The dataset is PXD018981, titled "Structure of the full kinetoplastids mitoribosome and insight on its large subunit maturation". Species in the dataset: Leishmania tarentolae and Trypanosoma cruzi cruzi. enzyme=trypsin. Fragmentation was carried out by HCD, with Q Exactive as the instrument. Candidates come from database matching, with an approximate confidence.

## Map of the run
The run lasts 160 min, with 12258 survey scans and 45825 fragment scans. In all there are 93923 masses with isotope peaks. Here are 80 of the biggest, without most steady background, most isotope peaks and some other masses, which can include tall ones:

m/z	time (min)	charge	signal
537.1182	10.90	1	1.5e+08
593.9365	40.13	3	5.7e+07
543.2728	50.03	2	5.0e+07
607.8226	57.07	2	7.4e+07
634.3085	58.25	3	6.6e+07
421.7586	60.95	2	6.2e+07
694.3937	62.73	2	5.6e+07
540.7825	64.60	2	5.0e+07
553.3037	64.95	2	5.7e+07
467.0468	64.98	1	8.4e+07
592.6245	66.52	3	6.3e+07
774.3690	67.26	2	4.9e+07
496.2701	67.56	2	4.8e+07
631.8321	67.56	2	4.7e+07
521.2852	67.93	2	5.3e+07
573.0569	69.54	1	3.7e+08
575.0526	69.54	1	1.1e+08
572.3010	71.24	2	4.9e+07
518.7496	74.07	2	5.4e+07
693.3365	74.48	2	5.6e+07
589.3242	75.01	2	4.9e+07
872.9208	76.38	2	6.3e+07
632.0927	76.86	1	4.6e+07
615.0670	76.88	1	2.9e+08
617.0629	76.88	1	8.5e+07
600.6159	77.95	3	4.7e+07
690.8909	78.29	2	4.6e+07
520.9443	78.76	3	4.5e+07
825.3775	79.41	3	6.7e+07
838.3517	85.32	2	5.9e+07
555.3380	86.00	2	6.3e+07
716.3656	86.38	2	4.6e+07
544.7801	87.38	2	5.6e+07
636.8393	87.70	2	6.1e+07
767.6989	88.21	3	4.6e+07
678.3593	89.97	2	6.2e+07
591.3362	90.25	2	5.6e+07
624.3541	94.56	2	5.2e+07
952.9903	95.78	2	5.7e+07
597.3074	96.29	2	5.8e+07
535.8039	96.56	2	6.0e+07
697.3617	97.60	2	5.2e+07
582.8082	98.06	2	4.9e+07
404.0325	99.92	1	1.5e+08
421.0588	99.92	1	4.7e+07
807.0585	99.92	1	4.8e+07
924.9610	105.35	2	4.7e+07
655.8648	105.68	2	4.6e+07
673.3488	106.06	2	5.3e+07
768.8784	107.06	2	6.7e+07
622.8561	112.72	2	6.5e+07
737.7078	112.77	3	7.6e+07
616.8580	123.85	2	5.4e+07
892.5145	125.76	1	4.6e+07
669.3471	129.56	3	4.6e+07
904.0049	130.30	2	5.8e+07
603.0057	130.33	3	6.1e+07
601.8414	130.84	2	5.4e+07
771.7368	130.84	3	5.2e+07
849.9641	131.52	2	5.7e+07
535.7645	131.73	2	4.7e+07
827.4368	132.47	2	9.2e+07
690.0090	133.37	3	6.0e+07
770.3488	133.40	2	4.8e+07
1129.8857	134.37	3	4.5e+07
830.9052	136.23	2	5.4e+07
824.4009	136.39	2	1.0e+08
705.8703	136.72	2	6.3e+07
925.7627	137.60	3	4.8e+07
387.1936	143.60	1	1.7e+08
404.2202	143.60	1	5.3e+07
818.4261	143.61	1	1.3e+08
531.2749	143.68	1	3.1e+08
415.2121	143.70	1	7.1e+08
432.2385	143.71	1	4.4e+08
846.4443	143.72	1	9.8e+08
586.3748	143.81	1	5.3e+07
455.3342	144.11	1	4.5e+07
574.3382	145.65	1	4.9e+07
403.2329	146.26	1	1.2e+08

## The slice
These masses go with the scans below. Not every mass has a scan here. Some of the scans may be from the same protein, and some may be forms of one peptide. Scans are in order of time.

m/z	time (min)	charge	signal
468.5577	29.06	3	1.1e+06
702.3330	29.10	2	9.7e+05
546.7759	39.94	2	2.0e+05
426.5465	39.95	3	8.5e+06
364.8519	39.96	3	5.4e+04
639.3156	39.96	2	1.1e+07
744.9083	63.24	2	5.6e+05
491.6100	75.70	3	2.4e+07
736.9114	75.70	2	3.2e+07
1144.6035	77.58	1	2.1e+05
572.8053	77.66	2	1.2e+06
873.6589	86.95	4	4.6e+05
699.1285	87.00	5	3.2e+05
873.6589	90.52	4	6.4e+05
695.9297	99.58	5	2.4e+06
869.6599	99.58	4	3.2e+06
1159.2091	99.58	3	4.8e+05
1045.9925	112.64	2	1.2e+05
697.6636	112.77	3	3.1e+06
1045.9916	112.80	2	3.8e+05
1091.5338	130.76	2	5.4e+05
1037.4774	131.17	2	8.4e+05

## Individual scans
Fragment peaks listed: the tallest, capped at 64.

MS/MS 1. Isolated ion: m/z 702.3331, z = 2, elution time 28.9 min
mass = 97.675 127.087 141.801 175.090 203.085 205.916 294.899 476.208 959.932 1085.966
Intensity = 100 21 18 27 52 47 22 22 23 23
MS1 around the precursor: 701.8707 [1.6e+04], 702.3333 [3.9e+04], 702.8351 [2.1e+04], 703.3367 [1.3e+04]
Identified fragments: 203.085 [b(2)+] | 476.208 [b(5)+] | 175.090 [a(2)+]
Proposed peptides:
1. AMVSSGGGGVTSEHK: weak
Protein: Mitochondrial ribosomal protein S18 (LtaPh_3623400, A0A640KWC9), if the peptide is right

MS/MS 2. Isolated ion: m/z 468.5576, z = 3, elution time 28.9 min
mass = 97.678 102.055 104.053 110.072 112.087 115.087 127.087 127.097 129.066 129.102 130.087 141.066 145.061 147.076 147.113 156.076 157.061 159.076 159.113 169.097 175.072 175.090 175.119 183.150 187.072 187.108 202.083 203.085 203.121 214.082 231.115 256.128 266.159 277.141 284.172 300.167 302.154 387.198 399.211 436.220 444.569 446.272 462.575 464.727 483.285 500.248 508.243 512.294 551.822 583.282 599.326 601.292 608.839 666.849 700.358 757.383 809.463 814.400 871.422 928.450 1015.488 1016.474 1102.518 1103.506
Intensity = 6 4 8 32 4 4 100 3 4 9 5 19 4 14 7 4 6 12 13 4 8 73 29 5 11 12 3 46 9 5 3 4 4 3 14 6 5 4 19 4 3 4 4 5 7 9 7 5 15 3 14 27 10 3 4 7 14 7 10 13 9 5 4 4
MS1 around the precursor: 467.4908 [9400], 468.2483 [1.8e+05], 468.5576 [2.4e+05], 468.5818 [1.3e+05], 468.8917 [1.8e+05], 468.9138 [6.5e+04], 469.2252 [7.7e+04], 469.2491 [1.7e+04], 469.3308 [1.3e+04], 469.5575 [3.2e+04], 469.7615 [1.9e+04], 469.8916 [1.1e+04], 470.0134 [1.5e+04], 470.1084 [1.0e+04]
Identified fragments: 147.113 [y(1)+] | 284.172 [y(2)+] | 500.248 [y(4)+] | 601.292 [y(5)+] | 700.358 [y(6)+] | 757.383 [y(7)+] | 814.400 [y(8)+] | 871.422 [y(9)+] | 436.220 [y(9)++] | 928.450 [y(10)+] | 464.727 [y(10)++] | 1015.488 [y(11)+] | 508.243 [y(11)++] | 1102.518 [y(12)+] | 203.085 [b(2)+] | 302.154 [b(3)+] | 129.102 [y(1)-H2O+] | 130.087 [y(1)-NH3+] | 266.159 [y(2)-H2O+] | 583.282 [y(5)-H2O+] | 175.090 [a(2)+] | 145.061 [int(SG)] | 147.076 [int(SS-CO)] | 157.061 [int(SS-H2O)] | 159.113 [int(VS-CO)] | 169.097 [int(VS-H2O)] | 175.072 [int(SS)] | 187.108 [int(VS)] | 202.083 [int(SGG)] | 203.121 [int(MV-CO)] | 231.115 [int(MV)] | 102.055 [imm. E] | 104.053 [imm. M] | 110.072 [imm. H]
Proposed peptides:
1. AMVSSGGGGVTSEHK: very strong
Protein: Mitochondrial ribosomal protein S18 (LtaPh_3623400, A0A640KWC9)
Likely also present: ADNHRPLSISHR, charge 3, m/z 468.25; its peaks: 175.119 [y(1)+] | 187.072 [b(2)+] | 399.211 [y(3)+] | 512.294 [y(4)+] | 599.326 [y(5)+] | 809.463 [y(7)+]

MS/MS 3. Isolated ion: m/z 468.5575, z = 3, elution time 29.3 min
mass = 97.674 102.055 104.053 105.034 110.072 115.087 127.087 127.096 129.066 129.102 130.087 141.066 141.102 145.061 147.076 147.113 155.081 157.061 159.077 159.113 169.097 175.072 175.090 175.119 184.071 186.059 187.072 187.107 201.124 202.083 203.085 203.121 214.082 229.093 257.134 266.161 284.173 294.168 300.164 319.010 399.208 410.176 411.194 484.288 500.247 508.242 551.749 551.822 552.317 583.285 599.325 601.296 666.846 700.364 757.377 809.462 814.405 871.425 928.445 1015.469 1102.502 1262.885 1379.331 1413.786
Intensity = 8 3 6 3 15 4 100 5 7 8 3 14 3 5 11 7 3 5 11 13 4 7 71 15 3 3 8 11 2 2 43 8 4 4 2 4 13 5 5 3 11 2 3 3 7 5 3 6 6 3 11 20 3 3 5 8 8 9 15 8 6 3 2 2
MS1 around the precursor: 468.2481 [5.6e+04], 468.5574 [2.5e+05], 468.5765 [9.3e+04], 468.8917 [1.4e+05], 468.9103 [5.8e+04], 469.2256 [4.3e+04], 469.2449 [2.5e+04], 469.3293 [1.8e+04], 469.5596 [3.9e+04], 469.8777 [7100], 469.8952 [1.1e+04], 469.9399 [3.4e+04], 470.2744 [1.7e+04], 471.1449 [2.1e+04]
Same precursor as scan 2 and at about the same time. Recurring here: scan 2's y(6)+, y(7)+, y(8)+, y(9)+, y(10)+, y(11)+, y(11)++ and y(12)+.
Identified fragments: 147.113 [y(1)+] | 284.173 [y(2)+] | 500.247 [y(4)+] | 601.296 [y(5)+] | 700.364 [y(6)+] | 757.377 [y(7)+] | 814.405 [y(8)+] | 871.425 [y(9)+] | 928.445 [y(10)+] | 1015.469 [y(11)+] | 508.242 [y(11)++] | 1102.502 [y(12)+] | 551.749 [y(12)++] | 203.085 [b(2)+] | 129.102 [y(1)-H2O+] | 130.087 [y(1)-NH3+] | 266.161 [y(2)-H2O+] | 583.285 [y(5)-H2O+] | 175.090 [a(2)+] | 145.061 [int(SG)] | 147.076 [int(SS-CO)] | 157.061 [int(SS-H2O)] | 159.113 [int(VS-CO)] | 169.097 [int(VS-H2O)] | 175.072 [int(SS)] | 184.071 [int(SGG-H2O)] | 187.107 [int(VS)] | 201.124 [int(VT)] | 202.083 [int(SGG)] | 229.093 [int(GGGG)] | 102.055 [imm. E] | 104.053 [imm. M] | 110.072 [imm. H]
Proposed peptides:
1. AMVSSGGGGVTSEHK: very strong
Protein: Mitochondrial ribosomal protein S18 (LtaPh_3623400, A0A640KWC9)

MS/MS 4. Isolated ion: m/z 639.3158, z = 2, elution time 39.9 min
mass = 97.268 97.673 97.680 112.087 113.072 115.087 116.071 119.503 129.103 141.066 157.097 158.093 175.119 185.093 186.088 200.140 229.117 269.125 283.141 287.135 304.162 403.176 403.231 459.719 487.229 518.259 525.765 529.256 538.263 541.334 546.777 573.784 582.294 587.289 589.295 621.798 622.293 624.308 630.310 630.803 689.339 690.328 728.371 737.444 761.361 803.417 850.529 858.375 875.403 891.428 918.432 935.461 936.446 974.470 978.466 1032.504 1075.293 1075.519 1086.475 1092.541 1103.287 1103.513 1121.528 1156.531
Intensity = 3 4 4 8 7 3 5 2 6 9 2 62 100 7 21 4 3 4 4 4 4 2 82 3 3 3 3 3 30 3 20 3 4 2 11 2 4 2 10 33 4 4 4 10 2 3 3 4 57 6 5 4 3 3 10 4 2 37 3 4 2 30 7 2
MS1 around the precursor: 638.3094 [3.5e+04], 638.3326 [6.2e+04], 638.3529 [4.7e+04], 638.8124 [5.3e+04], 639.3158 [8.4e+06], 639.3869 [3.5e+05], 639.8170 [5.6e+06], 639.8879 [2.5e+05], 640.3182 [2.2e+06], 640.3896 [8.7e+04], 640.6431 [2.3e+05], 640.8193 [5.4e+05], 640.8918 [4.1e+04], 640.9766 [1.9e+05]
Identified fragments: 175.119 [y(1)+] | 304.162 [y(2)+] | 403.231 [y(3)+] | 518.259 [y(4)+] | 589.295 [y(5)+] | 1092.541 [y(9)+] | 546.777 [y(9)++] | 582.294 [y(10)++] | 186.088 [b(2)+] | 283.141 [b(3)+] | 689.339 [b(6)+] | 875.403 [b(8)+] | 974.470 [b(9)+] | 1103.513 [b(10)+] | 287.135 [y(2)-NH3+] | 728.371 [y(6)-NH3+] | 891.428 [y(7)-NH3+] | 978.466 [y(8)-NH3+] | 1075.519 [y(9)-NH3+] | 538.263 [y(9)-NH3++] | 573.784 [y(10)-NH3++] | 858.375 [b(8)-NH3+] | 158.093 [a(2)+] | 630.310 [parent-H2O++] | 630.803 [parent-NH3++] | 157.097 [int(PS-CO)] | 185.093 [int(PS)] | 229.117 [int(VE)] | 112.087 [imm. R-NH3]
Proposed peptides:
1. NAPSYRADVER: very strong
Protein: Mitochondrial ribosomal protein S18 (LtaPh_3623400, A0A640KWC9)

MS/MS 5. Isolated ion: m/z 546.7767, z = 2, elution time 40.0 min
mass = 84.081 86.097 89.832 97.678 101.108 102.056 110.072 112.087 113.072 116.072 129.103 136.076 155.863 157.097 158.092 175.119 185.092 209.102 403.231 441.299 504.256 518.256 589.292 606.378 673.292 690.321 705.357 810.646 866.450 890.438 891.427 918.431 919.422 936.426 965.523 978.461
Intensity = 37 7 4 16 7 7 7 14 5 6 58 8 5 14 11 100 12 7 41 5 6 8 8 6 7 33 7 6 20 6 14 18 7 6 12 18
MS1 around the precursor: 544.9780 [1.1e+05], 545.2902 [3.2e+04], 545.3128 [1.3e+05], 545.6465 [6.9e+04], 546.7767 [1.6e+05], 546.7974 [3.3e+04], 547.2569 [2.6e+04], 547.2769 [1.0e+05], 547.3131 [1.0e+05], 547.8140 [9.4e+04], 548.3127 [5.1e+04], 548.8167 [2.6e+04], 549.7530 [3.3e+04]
Compared with scan 4, the neutral mass is about 185.08 Da lighter. The two peak together, so the shorter may have broken off the longer in the ion source. The peaks in common include scan 4's y(1)+, y(3)+, y(4)+ and y(5)+. Shifted by that mass: scan 4's b(6)+ to 504.256 (b(4)+ here), b(8)+ to 690.321 (b(6)+ here), b(10)+ to 918.431 (b(8)+ here).
Identified fragments: 175.119 [y(1)+] | 403.231 [y(3)+] | 518.256 [y(4)+] | 589.292 [y(5)+] | 185.092 [b(2)+] | 504.256 [b(4)+] | 690.321 [b(6)+] | 918.431 [b(8)+] | 158.092 [y(1)-NH3+] | 891.427 [y(7)-NH3+] | 978.461 [y(8)-NH3+] | 673.292 [b(6)-NH3+] | 157.097 [a(2)+] | 890.438 [a(8)+] | 102.056 [imm. E] | 112.087 [imm. R-NH3] | 136.076 [imm. Y]
Proposed peptides:
1. PSYRADVER: very strong
Protein: Mitochondrial ribosomal protein S18 (LtaPh_3623400, A0A640KWC9)

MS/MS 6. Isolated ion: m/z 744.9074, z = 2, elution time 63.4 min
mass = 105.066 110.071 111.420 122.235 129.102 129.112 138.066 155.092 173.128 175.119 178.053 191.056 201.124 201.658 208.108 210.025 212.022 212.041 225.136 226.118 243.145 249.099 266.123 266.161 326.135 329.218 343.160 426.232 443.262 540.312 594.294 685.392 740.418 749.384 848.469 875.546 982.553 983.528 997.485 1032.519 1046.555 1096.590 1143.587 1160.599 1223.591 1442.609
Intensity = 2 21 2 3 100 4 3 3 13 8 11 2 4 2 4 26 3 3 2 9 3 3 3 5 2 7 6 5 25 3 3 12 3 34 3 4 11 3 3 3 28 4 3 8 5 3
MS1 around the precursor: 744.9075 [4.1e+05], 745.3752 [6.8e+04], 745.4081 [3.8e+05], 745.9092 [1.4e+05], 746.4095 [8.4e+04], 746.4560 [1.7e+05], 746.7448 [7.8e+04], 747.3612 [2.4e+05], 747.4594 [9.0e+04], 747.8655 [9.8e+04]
Identified fragments: 749.384 [y(7)+] | 1046.555 [y(10)+] | 1160.599 [y(11)+] | 201.124 [b(2)+] | 329.218 [b(3)+] | 443.262 [b(4)+] | 540.312 [b(5)+] | 129.102 [y(1)-H2O+] | 685.392 [y(7)-CH4SO+] | 982.553 [y(10)-CH4SO+] | 1143.587 [y(11)-NH3+] | 426.232 [b(4)-NH3+] | 173.128 [a(2)+]
Proposed peptides:
1. SIKNPTVPGLM[+15.9949]STK: strong
Protein: Mitochondrial ribosomal protein S18 (LtaPh_3623400, A0A640KWC9)

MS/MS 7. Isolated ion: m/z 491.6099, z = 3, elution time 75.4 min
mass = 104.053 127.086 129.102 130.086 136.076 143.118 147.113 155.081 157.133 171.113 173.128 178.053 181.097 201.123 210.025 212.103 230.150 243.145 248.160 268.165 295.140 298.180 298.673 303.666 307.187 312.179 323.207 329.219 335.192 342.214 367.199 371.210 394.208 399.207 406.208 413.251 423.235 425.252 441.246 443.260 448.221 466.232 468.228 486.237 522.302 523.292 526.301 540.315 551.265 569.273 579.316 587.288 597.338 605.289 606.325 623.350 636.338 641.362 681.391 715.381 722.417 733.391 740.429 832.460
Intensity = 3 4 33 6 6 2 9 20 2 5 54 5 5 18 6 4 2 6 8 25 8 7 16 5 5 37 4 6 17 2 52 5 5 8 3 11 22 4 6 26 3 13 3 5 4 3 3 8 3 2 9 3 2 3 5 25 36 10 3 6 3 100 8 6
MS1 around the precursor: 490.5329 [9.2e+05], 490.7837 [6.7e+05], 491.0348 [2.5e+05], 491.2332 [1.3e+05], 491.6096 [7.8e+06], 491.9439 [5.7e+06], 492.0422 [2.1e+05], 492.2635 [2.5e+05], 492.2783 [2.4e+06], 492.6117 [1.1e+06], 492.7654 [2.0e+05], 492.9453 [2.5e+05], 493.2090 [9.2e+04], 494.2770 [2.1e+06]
Against scan 6, this peptide measures about 15.99 Da lighter. The peaks in common include that scan's b(2)+, b(3)+, b(4)+ and b(5)+. Shifted by that mass: scan 6's y(7)+ to 733.391.
Identified fragments: 147.113 [y(1)+] | 248.160 [y(2)+] | 335.192 [y(3)+] | 466.232 [y(4)+] | 579.316 [y(5)+] | 636.338 [y(6)+] | 733.391 [y(7)+] | 367.199 [y(7)++] | 832.460 [y(8)+] | 201.123 [b(2)+] | 329.219 [b(3)+] | 443.260 [b(4)+] | 540.315 [b(5)+] | 641.362 [b(6)+] | 740.429 [b(7)+] | 129.102 [y(1)-H2O+] | 130.086 [y(1)-NH3+] | 230.150 [y(2)-H2O+] | 448.221 [y(4)-H2O+] | 715.381 [y(7)-H2O+] | 425.252 [b(4)-H2O+] | 522.302 [b(5)-H2O+] | 523.292 [b(5)-NH3+] | 623.350 [b(6)-H2O+] | 312.179 [b(6)-H2O++] | 722.417 [b(7)-H2O+] | 173.128 [a(2)+] | 127.086 [int(PG-CO)] | 143.118 [int(GL-CO)] | 155.081 [int(PG)] | 171.113 [int(GL)] | 212.103 [int(NP)] | 243.145 [int(KN)] | 268.165 [int(PGL)] | 399.207 [int(PGLM)] | 441.246 [int(KNPT)] | 486.237 [int(PGLMS)] | 587.288 [int(PGLMST)] | 104.053 [imm. M]
Proposed peptides:
1. SIKNPTVPGLMSTK: very strong
Protein: Mitochondrial ribosomal protein S18 (LtaPh_3623400, A0A640KWC9)

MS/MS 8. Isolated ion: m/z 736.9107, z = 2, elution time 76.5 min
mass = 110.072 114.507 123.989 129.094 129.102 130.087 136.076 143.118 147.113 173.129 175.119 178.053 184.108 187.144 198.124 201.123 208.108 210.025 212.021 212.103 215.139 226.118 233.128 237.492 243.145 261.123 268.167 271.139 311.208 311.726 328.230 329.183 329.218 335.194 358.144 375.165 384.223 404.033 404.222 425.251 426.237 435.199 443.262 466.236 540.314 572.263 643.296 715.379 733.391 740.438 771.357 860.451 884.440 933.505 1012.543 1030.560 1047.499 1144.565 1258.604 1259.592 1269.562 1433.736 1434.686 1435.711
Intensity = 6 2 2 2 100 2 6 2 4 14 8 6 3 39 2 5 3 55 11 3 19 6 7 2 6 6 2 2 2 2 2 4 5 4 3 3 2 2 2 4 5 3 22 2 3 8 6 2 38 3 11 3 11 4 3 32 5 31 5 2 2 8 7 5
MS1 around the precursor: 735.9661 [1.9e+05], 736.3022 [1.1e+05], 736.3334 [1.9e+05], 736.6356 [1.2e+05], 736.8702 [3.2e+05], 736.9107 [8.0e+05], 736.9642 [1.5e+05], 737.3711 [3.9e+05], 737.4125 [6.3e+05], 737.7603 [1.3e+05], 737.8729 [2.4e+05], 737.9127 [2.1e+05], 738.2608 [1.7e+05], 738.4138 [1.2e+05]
The same neutral mass as scan 7, in a different charge state. The peaks in common include that scan's b(3)+, b(4)+, b(5)+, b(7)+, y(1)+, y(3)+, y(4)+ and y(7)+.
Identified fragments: 147.113 [y(1)+] | 335.194 [y(3)+] | 466.236 [y(4)+] | 733.391 [y(7)+] | 933.505 [y(9)+] | 1030.560 [y(10)+] | 201.123 [b(2)+] | 329.218 [b(3)+] | 443.262 [b(4)+] | 540.314 [b(5)+] | 740.438 [b(7)+] | 129.102 [y(1)-H2O+] | 130.087 [y(1)-NH3+] | 715.379 [y(7)-H2O+] | 1012.543 [y(10)-H2O+] | 311.208 [b(3)-H2O+] | 425.251 [b(4)-H2O+] | 426.237 [b(4)-NH3+] | 173.129 [a(2)+] | 268.167 [int(PGL)]
Proposed peptides:
1. SIKNPTVPGLMSTK: very strong
Protein: Mitochondrial ribosomal protein S18 (LtaPh_3623400, A0A640KWC9)
Likely also present: TLNPYLQAHMER, charge 2, m/z 736.87; its peaks: 175.119 [y(1)+] | 215.139 [b(2)+] | 329.183 [b(3)+] | 435.199 [y(3)+] | 572.263 [y(4)+] | 643.296 [y(5)+] | 771.357 [y(6)+] | 884.440 [y(7)+] | 1047.499 [y(8)+] | 1144.565 [y(9)+] | 1258.604 [y(10)+]

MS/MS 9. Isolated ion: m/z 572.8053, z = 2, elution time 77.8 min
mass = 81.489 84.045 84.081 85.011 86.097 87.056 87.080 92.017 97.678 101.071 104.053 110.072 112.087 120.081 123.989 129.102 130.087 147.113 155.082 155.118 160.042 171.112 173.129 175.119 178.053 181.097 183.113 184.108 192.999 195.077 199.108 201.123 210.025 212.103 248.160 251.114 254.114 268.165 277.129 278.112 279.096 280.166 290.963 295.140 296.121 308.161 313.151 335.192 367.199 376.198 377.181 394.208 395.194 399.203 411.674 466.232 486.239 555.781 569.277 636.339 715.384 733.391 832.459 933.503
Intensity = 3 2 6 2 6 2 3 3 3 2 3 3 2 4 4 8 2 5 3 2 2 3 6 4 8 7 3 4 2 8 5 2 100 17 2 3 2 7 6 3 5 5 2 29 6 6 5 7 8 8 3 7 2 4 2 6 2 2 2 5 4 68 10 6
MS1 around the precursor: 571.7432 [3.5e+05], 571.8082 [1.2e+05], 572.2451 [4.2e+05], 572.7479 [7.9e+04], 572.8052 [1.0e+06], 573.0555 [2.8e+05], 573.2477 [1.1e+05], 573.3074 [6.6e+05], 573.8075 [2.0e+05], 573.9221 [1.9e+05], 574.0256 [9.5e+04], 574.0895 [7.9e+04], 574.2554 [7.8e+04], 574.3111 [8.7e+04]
Against scan 8, this peptide measures about 328.21 Da lighter. Recurring here: that scan's y(1)+, y(3)+, y(4)+, y(7)+ and y(9)+. Moved by the same mass: that scan's b(5)+ to 212.103 (b(2)+ here).
Identified fragments: 147.113 [y(1)+] | 248.160 [y(2)+] | 335.192 [y(3)+] | 466.232 [y(4)+] | 636.339 [y(6)+] | 733.391 [y(7)+] | 367.199 [y(7)++] | 832.459 [y(8)+] | 933.503 [y(9)+] | 212.103 [b(2)+] | 313.151 [b(3)+] | 129.102 [y(1)-H2O+] | 130.087 [y(1)-NH3+] | 715.384 [y(7)-H2O+] | 195.077 [b(2)-NH3+] | 295.140 [b(3)-H2O+] | 296.121 [b(3)-NH3+] | 394.208 [b(4)-H2O+] | 395.194 [b(4)-NH3+] | 87.056 [a(1)+] | 184.108 [a(2)+] | 155.082 [int(PG)] | 171.112 [int(GL)] | 173.129 [int(TV-CO)] | 181.097 [int(PT-H2O)] | 183.113 [int(TV-H2O)] | 199.108 [int(PT)] | 201.123 [int(TV)] | 268.165 [int(PGL)] | 399.203 [int(PGLM)] | 486.239 [int(PGLMS)] | 84.081 [imm. K-NH3] | 86.097 [imm. L/I] | 104.053 [imm. M]
Proposed peptides:
1. NPTVPGLMSTK: very strong
Protein: Mitochondrial ribosomal protein S18 (LtaPh_3623400, A0A640KWC9)

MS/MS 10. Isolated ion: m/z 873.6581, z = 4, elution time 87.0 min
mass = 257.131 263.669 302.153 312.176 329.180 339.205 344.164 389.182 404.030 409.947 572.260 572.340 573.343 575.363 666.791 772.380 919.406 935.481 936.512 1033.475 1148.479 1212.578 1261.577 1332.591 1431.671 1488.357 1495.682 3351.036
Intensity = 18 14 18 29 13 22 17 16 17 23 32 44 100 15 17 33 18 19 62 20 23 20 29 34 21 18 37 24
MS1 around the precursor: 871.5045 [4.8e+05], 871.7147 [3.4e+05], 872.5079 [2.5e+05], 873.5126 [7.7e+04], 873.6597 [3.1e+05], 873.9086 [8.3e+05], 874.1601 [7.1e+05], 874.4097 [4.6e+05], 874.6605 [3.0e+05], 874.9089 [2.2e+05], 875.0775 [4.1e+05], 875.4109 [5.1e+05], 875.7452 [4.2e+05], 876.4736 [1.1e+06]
Identified fragments: 312.176 [y(2)+] | 572.260 [y(4)+] | 772.380 [y(6)+] | 919.406 [y(7)+] | 1033.475 [y(8)+] | 1148.479 [y(9)+] | 1261.577 [y(10)+] | 1332.591 [y(11)+] | 1495.682 [y(12)+] | 302.153 [b(3)+] | 389.182 [b(4)+] | 1431.671 [y(12)-CH4SO+]
Proposed peptides:
1. AMVSSGGGGVTSEHKQQNQLYALDNM[+15.9949]SIEMHR: strong
Protein: Mitochondrial ribosomal protein S18 (LtaPh_3623400, A0A640KWC9)

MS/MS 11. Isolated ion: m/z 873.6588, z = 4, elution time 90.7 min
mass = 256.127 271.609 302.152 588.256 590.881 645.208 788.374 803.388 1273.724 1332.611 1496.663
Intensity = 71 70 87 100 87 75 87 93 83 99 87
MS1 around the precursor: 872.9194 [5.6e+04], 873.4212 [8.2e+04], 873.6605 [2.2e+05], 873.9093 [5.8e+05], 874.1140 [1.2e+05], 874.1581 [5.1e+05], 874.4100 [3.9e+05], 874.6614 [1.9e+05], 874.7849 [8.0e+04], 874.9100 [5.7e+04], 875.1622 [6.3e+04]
Identified fragments: 588.256 [y(4)+] | 788.374 [y(6)+] | 1332.611 [y(11)+] | 302.152 [b(3)+] | 1496.663 [b(16)-NH3+]
Proposed peptides:
1. AMVSSGGGGVTSEHKQQNQLYALDNMSIEM[+15.9949]HR: weak
Protein: Mitochondrial ribosomal protein S18 (LtaPh_3623400, A0A640KWC9), if the peptide is right

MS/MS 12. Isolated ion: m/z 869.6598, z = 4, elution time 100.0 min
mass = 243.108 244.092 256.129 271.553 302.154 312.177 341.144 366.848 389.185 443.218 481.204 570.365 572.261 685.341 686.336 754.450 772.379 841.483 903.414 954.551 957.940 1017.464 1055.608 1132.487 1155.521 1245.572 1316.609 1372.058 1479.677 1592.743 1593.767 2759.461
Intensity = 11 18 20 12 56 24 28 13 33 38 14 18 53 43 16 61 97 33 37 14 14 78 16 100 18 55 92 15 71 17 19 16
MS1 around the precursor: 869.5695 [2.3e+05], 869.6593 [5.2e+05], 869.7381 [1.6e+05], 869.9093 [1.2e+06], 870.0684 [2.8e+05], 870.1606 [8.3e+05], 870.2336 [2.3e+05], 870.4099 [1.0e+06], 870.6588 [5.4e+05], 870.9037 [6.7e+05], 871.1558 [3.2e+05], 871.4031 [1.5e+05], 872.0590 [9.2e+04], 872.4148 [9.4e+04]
Against scan 10, the neutral mass is about 15.99 Da lighter. Recurring here: that scan's b(3)+, b(4)+, y(2)+, y(4)+ and y(6)+. Shifted by that mass: that scan's y(7)+ to 903.414, y(8)+ to 1017.464, y(9)+ to 1132.487, y(10)+ to 1245.572, y(11)+ to 1316.609.
Identified fragments: 312.177 [y(2)+] | 443.218 [y(3)+] | 572.261 [y(4)+] | 685.341 [y(5)+] | 772.379 [y(6)+] | 903.414 [y(7)+] | 1017.464 [y(8)+] | 1132.487 [y(9)+] | 1245.572 [y(10)+] | 1316.609 [y(11)+] | 1479.677 [y(12)+] | 1592.743 [y(13)+] | 302.154 [b(3)+] | 389.185 [b(4)+] | 243.108 [int(QN)]
Proposed peptides:
1. AMVSSGGGGVTSEHKQQNQLYALDNMSIEMHR: strong
Protein: Mitochondrial ribosomal protein S18 (LtaPh_3623400, A0A640KWC9)

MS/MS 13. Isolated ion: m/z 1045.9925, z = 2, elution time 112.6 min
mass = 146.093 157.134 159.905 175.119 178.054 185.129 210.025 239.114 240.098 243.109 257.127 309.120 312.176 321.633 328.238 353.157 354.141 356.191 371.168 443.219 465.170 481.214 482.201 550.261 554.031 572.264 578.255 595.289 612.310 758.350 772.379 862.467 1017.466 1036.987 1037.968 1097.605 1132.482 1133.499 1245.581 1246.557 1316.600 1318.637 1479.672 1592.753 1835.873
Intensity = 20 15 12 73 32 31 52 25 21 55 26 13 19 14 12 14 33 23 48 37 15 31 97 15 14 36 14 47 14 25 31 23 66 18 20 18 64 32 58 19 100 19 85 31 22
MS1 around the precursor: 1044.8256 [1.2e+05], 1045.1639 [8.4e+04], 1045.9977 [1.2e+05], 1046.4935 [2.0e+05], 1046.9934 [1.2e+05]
Relative to scan 12, this peptide measures about 1384.64 Da lighter. The peaks in common include scan 12's y(4)+, y(6)+, y(8)+, y(9)+, y(10)+, y(11)+, y(12)+ and y(13)+.
Identified fragments: 175.119 [y(1)+] | 312.176 [y(2)+] | 443.219 [y(3)+] | 572.264 [y(4)+] | 772.379 [y(6)+] | 1017.466 [y(8)+] | 1132.482 [y(9)+] | 1245.581 [y(10)+] | 1316.600 [y(11)+] | 1479.672 [y(12)+] | 1592.753 [y(13)+] | 257.127 [b(2)+] | 371.168 [b(3)+] | 612.310 [b(5)+] | 239.114 [b(2)-H2O+] | 240.098 [b(2)-NH3+] | 353.157 [b(3)-H2O+] | 354.141 [b(3)-NH3+] | 481.214 [b(4)-H2O+] | 482.201 [b(4)-NH3+] | 595.289 [b(5)-NH3+] | 758.350 [b(6)-NH3+] | 1036.987 [parent-H2O++] | 157.134 [int(AL-CO)] | 185.129 [int(AL)] | 243.109 [int(QN)] | 356.191 [int(NQL)]
Proposed peptides:
1. QQNQLYALDNMSIEMHR: very strong
Protein: Mitochondrial ribosomal protein S18 (LtaPh_3623400, A0A640KWC9)

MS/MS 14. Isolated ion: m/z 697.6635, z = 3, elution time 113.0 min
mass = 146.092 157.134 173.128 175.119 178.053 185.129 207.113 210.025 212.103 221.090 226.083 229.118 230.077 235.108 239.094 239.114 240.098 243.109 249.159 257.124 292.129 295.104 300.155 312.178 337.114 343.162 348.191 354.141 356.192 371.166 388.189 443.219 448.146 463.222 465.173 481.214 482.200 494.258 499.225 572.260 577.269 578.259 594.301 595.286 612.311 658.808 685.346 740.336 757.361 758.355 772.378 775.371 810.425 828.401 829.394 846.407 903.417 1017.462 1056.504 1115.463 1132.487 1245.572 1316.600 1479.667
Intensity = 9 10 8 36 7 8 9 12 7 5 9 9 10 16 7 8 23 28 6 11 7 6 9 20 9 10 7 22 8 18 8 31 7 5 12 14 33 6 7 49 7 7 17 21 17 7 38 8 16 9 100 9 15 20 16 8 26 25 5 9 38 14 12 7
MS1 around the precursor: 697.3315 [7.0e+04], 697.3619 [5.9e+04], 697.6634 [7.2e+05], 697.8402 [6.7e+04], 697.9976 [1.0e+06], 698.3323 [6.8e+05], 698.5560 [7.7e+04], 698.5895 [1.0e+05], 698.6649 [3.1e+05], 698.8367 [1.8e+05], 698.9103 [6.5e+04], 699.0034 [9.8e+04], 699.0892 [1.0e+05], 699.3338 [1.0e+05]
Same neutral mass as scan 13, in a different charge state and at about the same time. Recurring here: that scan's y(3)+, y(4)+, y(6)+, y(8)+, y(9)+, y(10)+, y(11)+ and y(12)+.
Identified fragments: 175.119 [y(1)+] | 312.178 [y(2)+] | 443.219 [y(3)+] | 572.260 [y(4)+] | 685.346 [y(5)+] | 772.378 [y(6)+] | 903.417 [y(7)+] | 1017.462 [y(8)+] | 1132.487 [y(9)+] | 1245.572 [y(10)+] | 1316.600 [y(11)+] | 658.808 [y(11)++] | 1479.667 [y(12)+] | 740.336 [y(12)++] | 257.124 [b(2)+] | 371.166 [b(3)+] | 499.225 [b(4)+] | 612.311 [b(5)+] | 775.371 [b(6)+] | 846.407 [b(7)+] | 1115.463 [y(9)-NH3+] | 239.114 [b(2)-H2O+] | 240.098 [b(2)-NH3+] | 354.141 [b(3)-NH3+] | 481.214 [b(4)-H2O+] | 482.200 [b(4)-NH3+] | 594.301 [b(5)-H2O+] | 595.286 [b(5)-NH3+] | 757.361 [b(6)-H2O+] | 758.355 [b(6)-NH3+] | 828.401 [b(7)-H2O+] | 829.394 [b(7)-NH3+] | 1056.504 [b(9)-H2O+] | 157.134 [int(AL-CO)] | 185.129 [int(AL)] | 207.113 [int(YA-CO)] | 229.118 [int(LD)] | 230.077 [int(DN)] | 235.108 [int(YA)] | 243.109 [int(QN)] | 300.155 [int(ALD)] | 343.162 [int(LDN)] | 348.191 [int(LYA)] | 356.192 [int(NQL)] | 448.146 [int(DNMS)] | 463.222 [int(YALD)]
Proposed peptides:
1. QQNQLYALDNMSIEMHR: very strong
Protein: Mitochondrial ribosomal protein S18 (LtaPh_3623400, A0A640KWC9)

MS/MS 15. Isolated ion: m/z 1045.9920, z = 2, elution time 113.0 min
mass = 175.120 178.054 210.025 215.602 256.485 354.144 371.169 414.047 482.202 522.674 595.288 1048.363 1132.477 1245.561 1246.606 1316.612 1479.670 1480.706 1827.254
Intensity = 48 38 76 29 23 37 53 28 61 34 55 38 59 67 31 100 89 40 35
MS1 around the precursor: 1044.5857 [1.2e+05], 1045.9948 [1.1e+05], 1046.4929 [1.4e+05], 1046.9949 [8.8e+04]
Same neutral mass as scan 14, in a different charge state and at about the same time. Recurring here: that scan's b(3)+, y(1)+, y(9)+, y(10)+, y(11)+ and y(12)+.
Identified fragments: 175.120 [y(1)+] | 1132.477 [y(9)+] | 1245.561 [y(10)+] | 1316.612 [y(11)+] | 1479.670 [y(12)+] | 371.169 [b(3)+] | 354.144 [b(3)-NH3+] | 482.202 [b(4)-NH3+] | 595.288 [b(5)-NH3+]
Proposed peptides:
1. QQNQLYALDNMSIEMHR: strong
Protein: Mitochondrial ribosomal protein S18 (LtaPh_3623400, A0A640KWC9)

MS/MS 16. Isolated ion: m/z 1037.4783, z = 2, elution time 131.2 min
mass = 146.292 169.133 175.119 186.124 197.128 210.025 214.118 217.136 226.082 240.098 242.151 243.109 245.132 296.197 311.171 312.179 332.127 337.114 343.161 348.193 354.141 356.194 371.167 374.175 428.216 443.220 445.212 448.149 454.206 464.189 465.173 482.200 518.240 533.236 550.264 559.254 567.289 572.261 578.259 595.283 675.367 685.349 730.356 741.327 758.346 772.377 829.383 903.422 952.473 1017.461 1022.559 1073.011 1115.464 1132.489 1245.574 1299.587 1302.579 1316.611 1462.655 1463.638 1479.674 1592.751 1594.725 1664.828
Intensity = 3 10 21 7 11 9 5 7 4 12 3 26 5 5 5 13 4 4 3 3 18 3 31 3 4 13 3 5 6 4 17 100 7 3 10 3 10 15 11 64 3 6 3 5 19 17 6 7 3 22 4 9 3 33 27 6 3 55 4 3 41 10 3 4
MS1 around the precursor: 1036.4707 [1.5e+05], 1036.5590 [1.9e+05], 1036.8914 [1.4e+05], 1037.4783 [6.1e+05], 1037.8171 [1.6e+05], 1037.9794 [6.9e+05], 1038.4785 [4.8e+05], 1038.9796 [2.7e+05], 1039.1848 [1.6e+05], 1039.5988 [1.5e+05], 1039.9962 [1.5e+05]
Compared with scan 14, the neutral mass is about 17.03 Da lighter. Recurring here: that scan's y(5)+, y(6)+, y(7)+, y(8)+, y(9)+, y(10)+, y(11)+ and y(12)+. Shifted by that mass: that scan's b(2)+ to 240.098, b(3)+ to 354.141, b(4)+ to 482.200, b(5)+ to 595.283, b(6)+ to 758.346.
Identified fragments: 175.119 [y(1)+] | 312.179 [y(2)+] | 443.220 [y(3)+] | 572.261 [y(4)+] | 685.349 [y(5)+] | 772.377 [y(6)+] | 903.422 [y(7)+] | 1017.461 [y(8)+] | 1132.489 [y(9)+] | 1245.574 [y(10)+] | 1316.611 [y(11)+] | 1479.674 [y(12)+] | 1592.751 [y(13)+] | 240.098 [b(2)+] | 354.141 [b(3)+] | 482.200 [b(4)+] | 595.283 [b(5)+] | 758.346 [b(6)+] | 829.383 [b(7)+] | 1302.579 [b(11)+] | 1115.464 [y(9)-NH3+] | 1299.587 [y(11)-NH3+] | 1462.655 [y(12)-NH3+] | 337.114 [b(3)-NH3+] | 464.189 [b(4)-H2O+] | 465.173 [b(4)-NH3+] | 578.259 [b(5)-NH3+] | 741.327 [b(6)-NH3+] | 454.206 [a(4)+] | 567.289 [a(5)+] | 730.356 [a(6)+] | 242.151 [int(QL)] | 243.109 [int(QN)] | 343.161 [int(LDN)] | 348.193 [int(LYA)] | 356.194 [int(NQL)] | 371.167 [int(QNQ)] | 374.175 [int(IEM)] | 448.149 [int(DNMS)]
Proposed peptides:
1. [-17.0265]-QQNQLYALDNMSIEMHR: very strong
Protein: Mitochondrial ribosomal protein S18 (LtaPh_3623400, A0A640KWC9)

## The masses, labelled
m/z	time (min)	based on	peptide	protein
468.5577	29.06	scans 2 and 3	AMVSSGGGGVTSEHK	Mitochondrial ribosomal protein S18 (A0A640KWC9)
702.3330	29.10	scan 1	AMVSSGGGGVTSEHK (uncertain)	Mitochondrial ribosomal protein S18 (A0A640KWC9), if the peptide is right
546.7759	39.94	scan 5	PSYRADVER	Mitochondrial ribosomal protein S18 (A0A640KWC9)
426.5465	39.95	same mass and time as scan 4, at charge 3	NAPSYRADVER	Mitochondrial ribosomal protein S18 (A0A640KWC9)
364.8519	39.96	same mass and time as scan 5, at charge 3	PSYRADVER	Mitochondrial ribosomal protein S18 (A0A640KWC9)
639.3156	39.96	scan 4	NAPSYRADVER	Mitochondrial ribosomal protein S18 (A0A640KWC9)
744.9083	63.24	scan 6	SIKNPTVPGLM[+15.9949]STK	Mitochondrial ribosomal protein S18 (A0A640KWC9)
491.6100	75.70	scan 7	SIKNPTVPGLMSTK	Mitochondrial ribosomal protein S18 (A0A640KWC9)
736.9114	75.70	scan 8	SIKNPTVPGLMSTK	Mitochondrial ribosomal protein S18 (A0A640KWC9)
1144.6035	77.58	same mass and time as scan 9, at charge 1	NPTVPGLMSTK	Mitochondrial ribosomal protein S18 (A0A640KWC9)
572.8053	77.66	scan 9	NPTVPGLMSTK	Mitochondrial ribosomal protein S18 (A0A640KWC9)
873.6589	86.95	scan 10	AMVSSGGGGVTSEHKQQNQLYALDNM[+15.9949]SIEMHR	Mitochondrial ribosomal protein S18 (A0A640KWC9)
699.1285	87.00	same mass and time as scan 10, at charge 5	AMVSSGGGGVTSEHKQQNQLYALDNM[+15.9949]SIEMHR	Mitochondrial ribosomal protein S18 (A0A640KWC9)
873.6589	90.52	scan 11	AMVSSGGGGVTSEHKQQNQLYALDNMSIEM[+15.9949]HR (uncertain)	Mitochondrial ribosomal protein S18 (A0A640KWC9), if the peptide is right
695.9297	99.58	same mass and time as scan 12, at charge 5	AMVSSGGGGVTSEHKQQNQLYALDNMSIEMHR	Mitochondrial ribosomal protein S18 (A0A640KWC9)
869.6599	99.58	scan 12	AMVSSGGGGVTSEHKQQNQLYALDNMSIEMHR	Mitochondrial ribosomal protein S18 (A0A640KWC9)
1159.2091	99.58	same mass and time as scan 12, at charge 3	AMVSSGGGGVTSEHKQQNQLYALDNMSIEMHR	Mitochondrial ribosomal protein S18 (A0A640KWC9)
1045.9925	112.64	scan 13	QQNQLYALDNMSIEMHR	Mitochondrial ribosomal protein S18 (A0A640KWC9)
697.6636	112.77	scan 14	QQNQLYALDNMSIEMHR	Mitochondrial ribosomal protein S18 (A0A640KWC9)
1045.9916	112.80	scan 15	QQNQLYALDNMSIEMHR	Mitochondrial ribosomal protein S18 (A0A640KWC9)
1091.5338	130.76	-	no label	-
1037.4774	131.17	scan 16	[-17.0265]-QQNQLYALDNMSIEMHR	Mitochondrial ribosomal protein S18 (A0A640KWC9)

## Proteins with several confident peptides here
- Scans 2, 3, 4, 5, 6, 7, 8, 9, 10, 12, 13, 14, 15 and 16: 7 peptides of Mitochondrial ribosomal protein S18 (LtaPh_3623400, A0A640KWC9). These scans cover residues 239-295 of its 325 residues. Scans 1 and 11 may belong here too.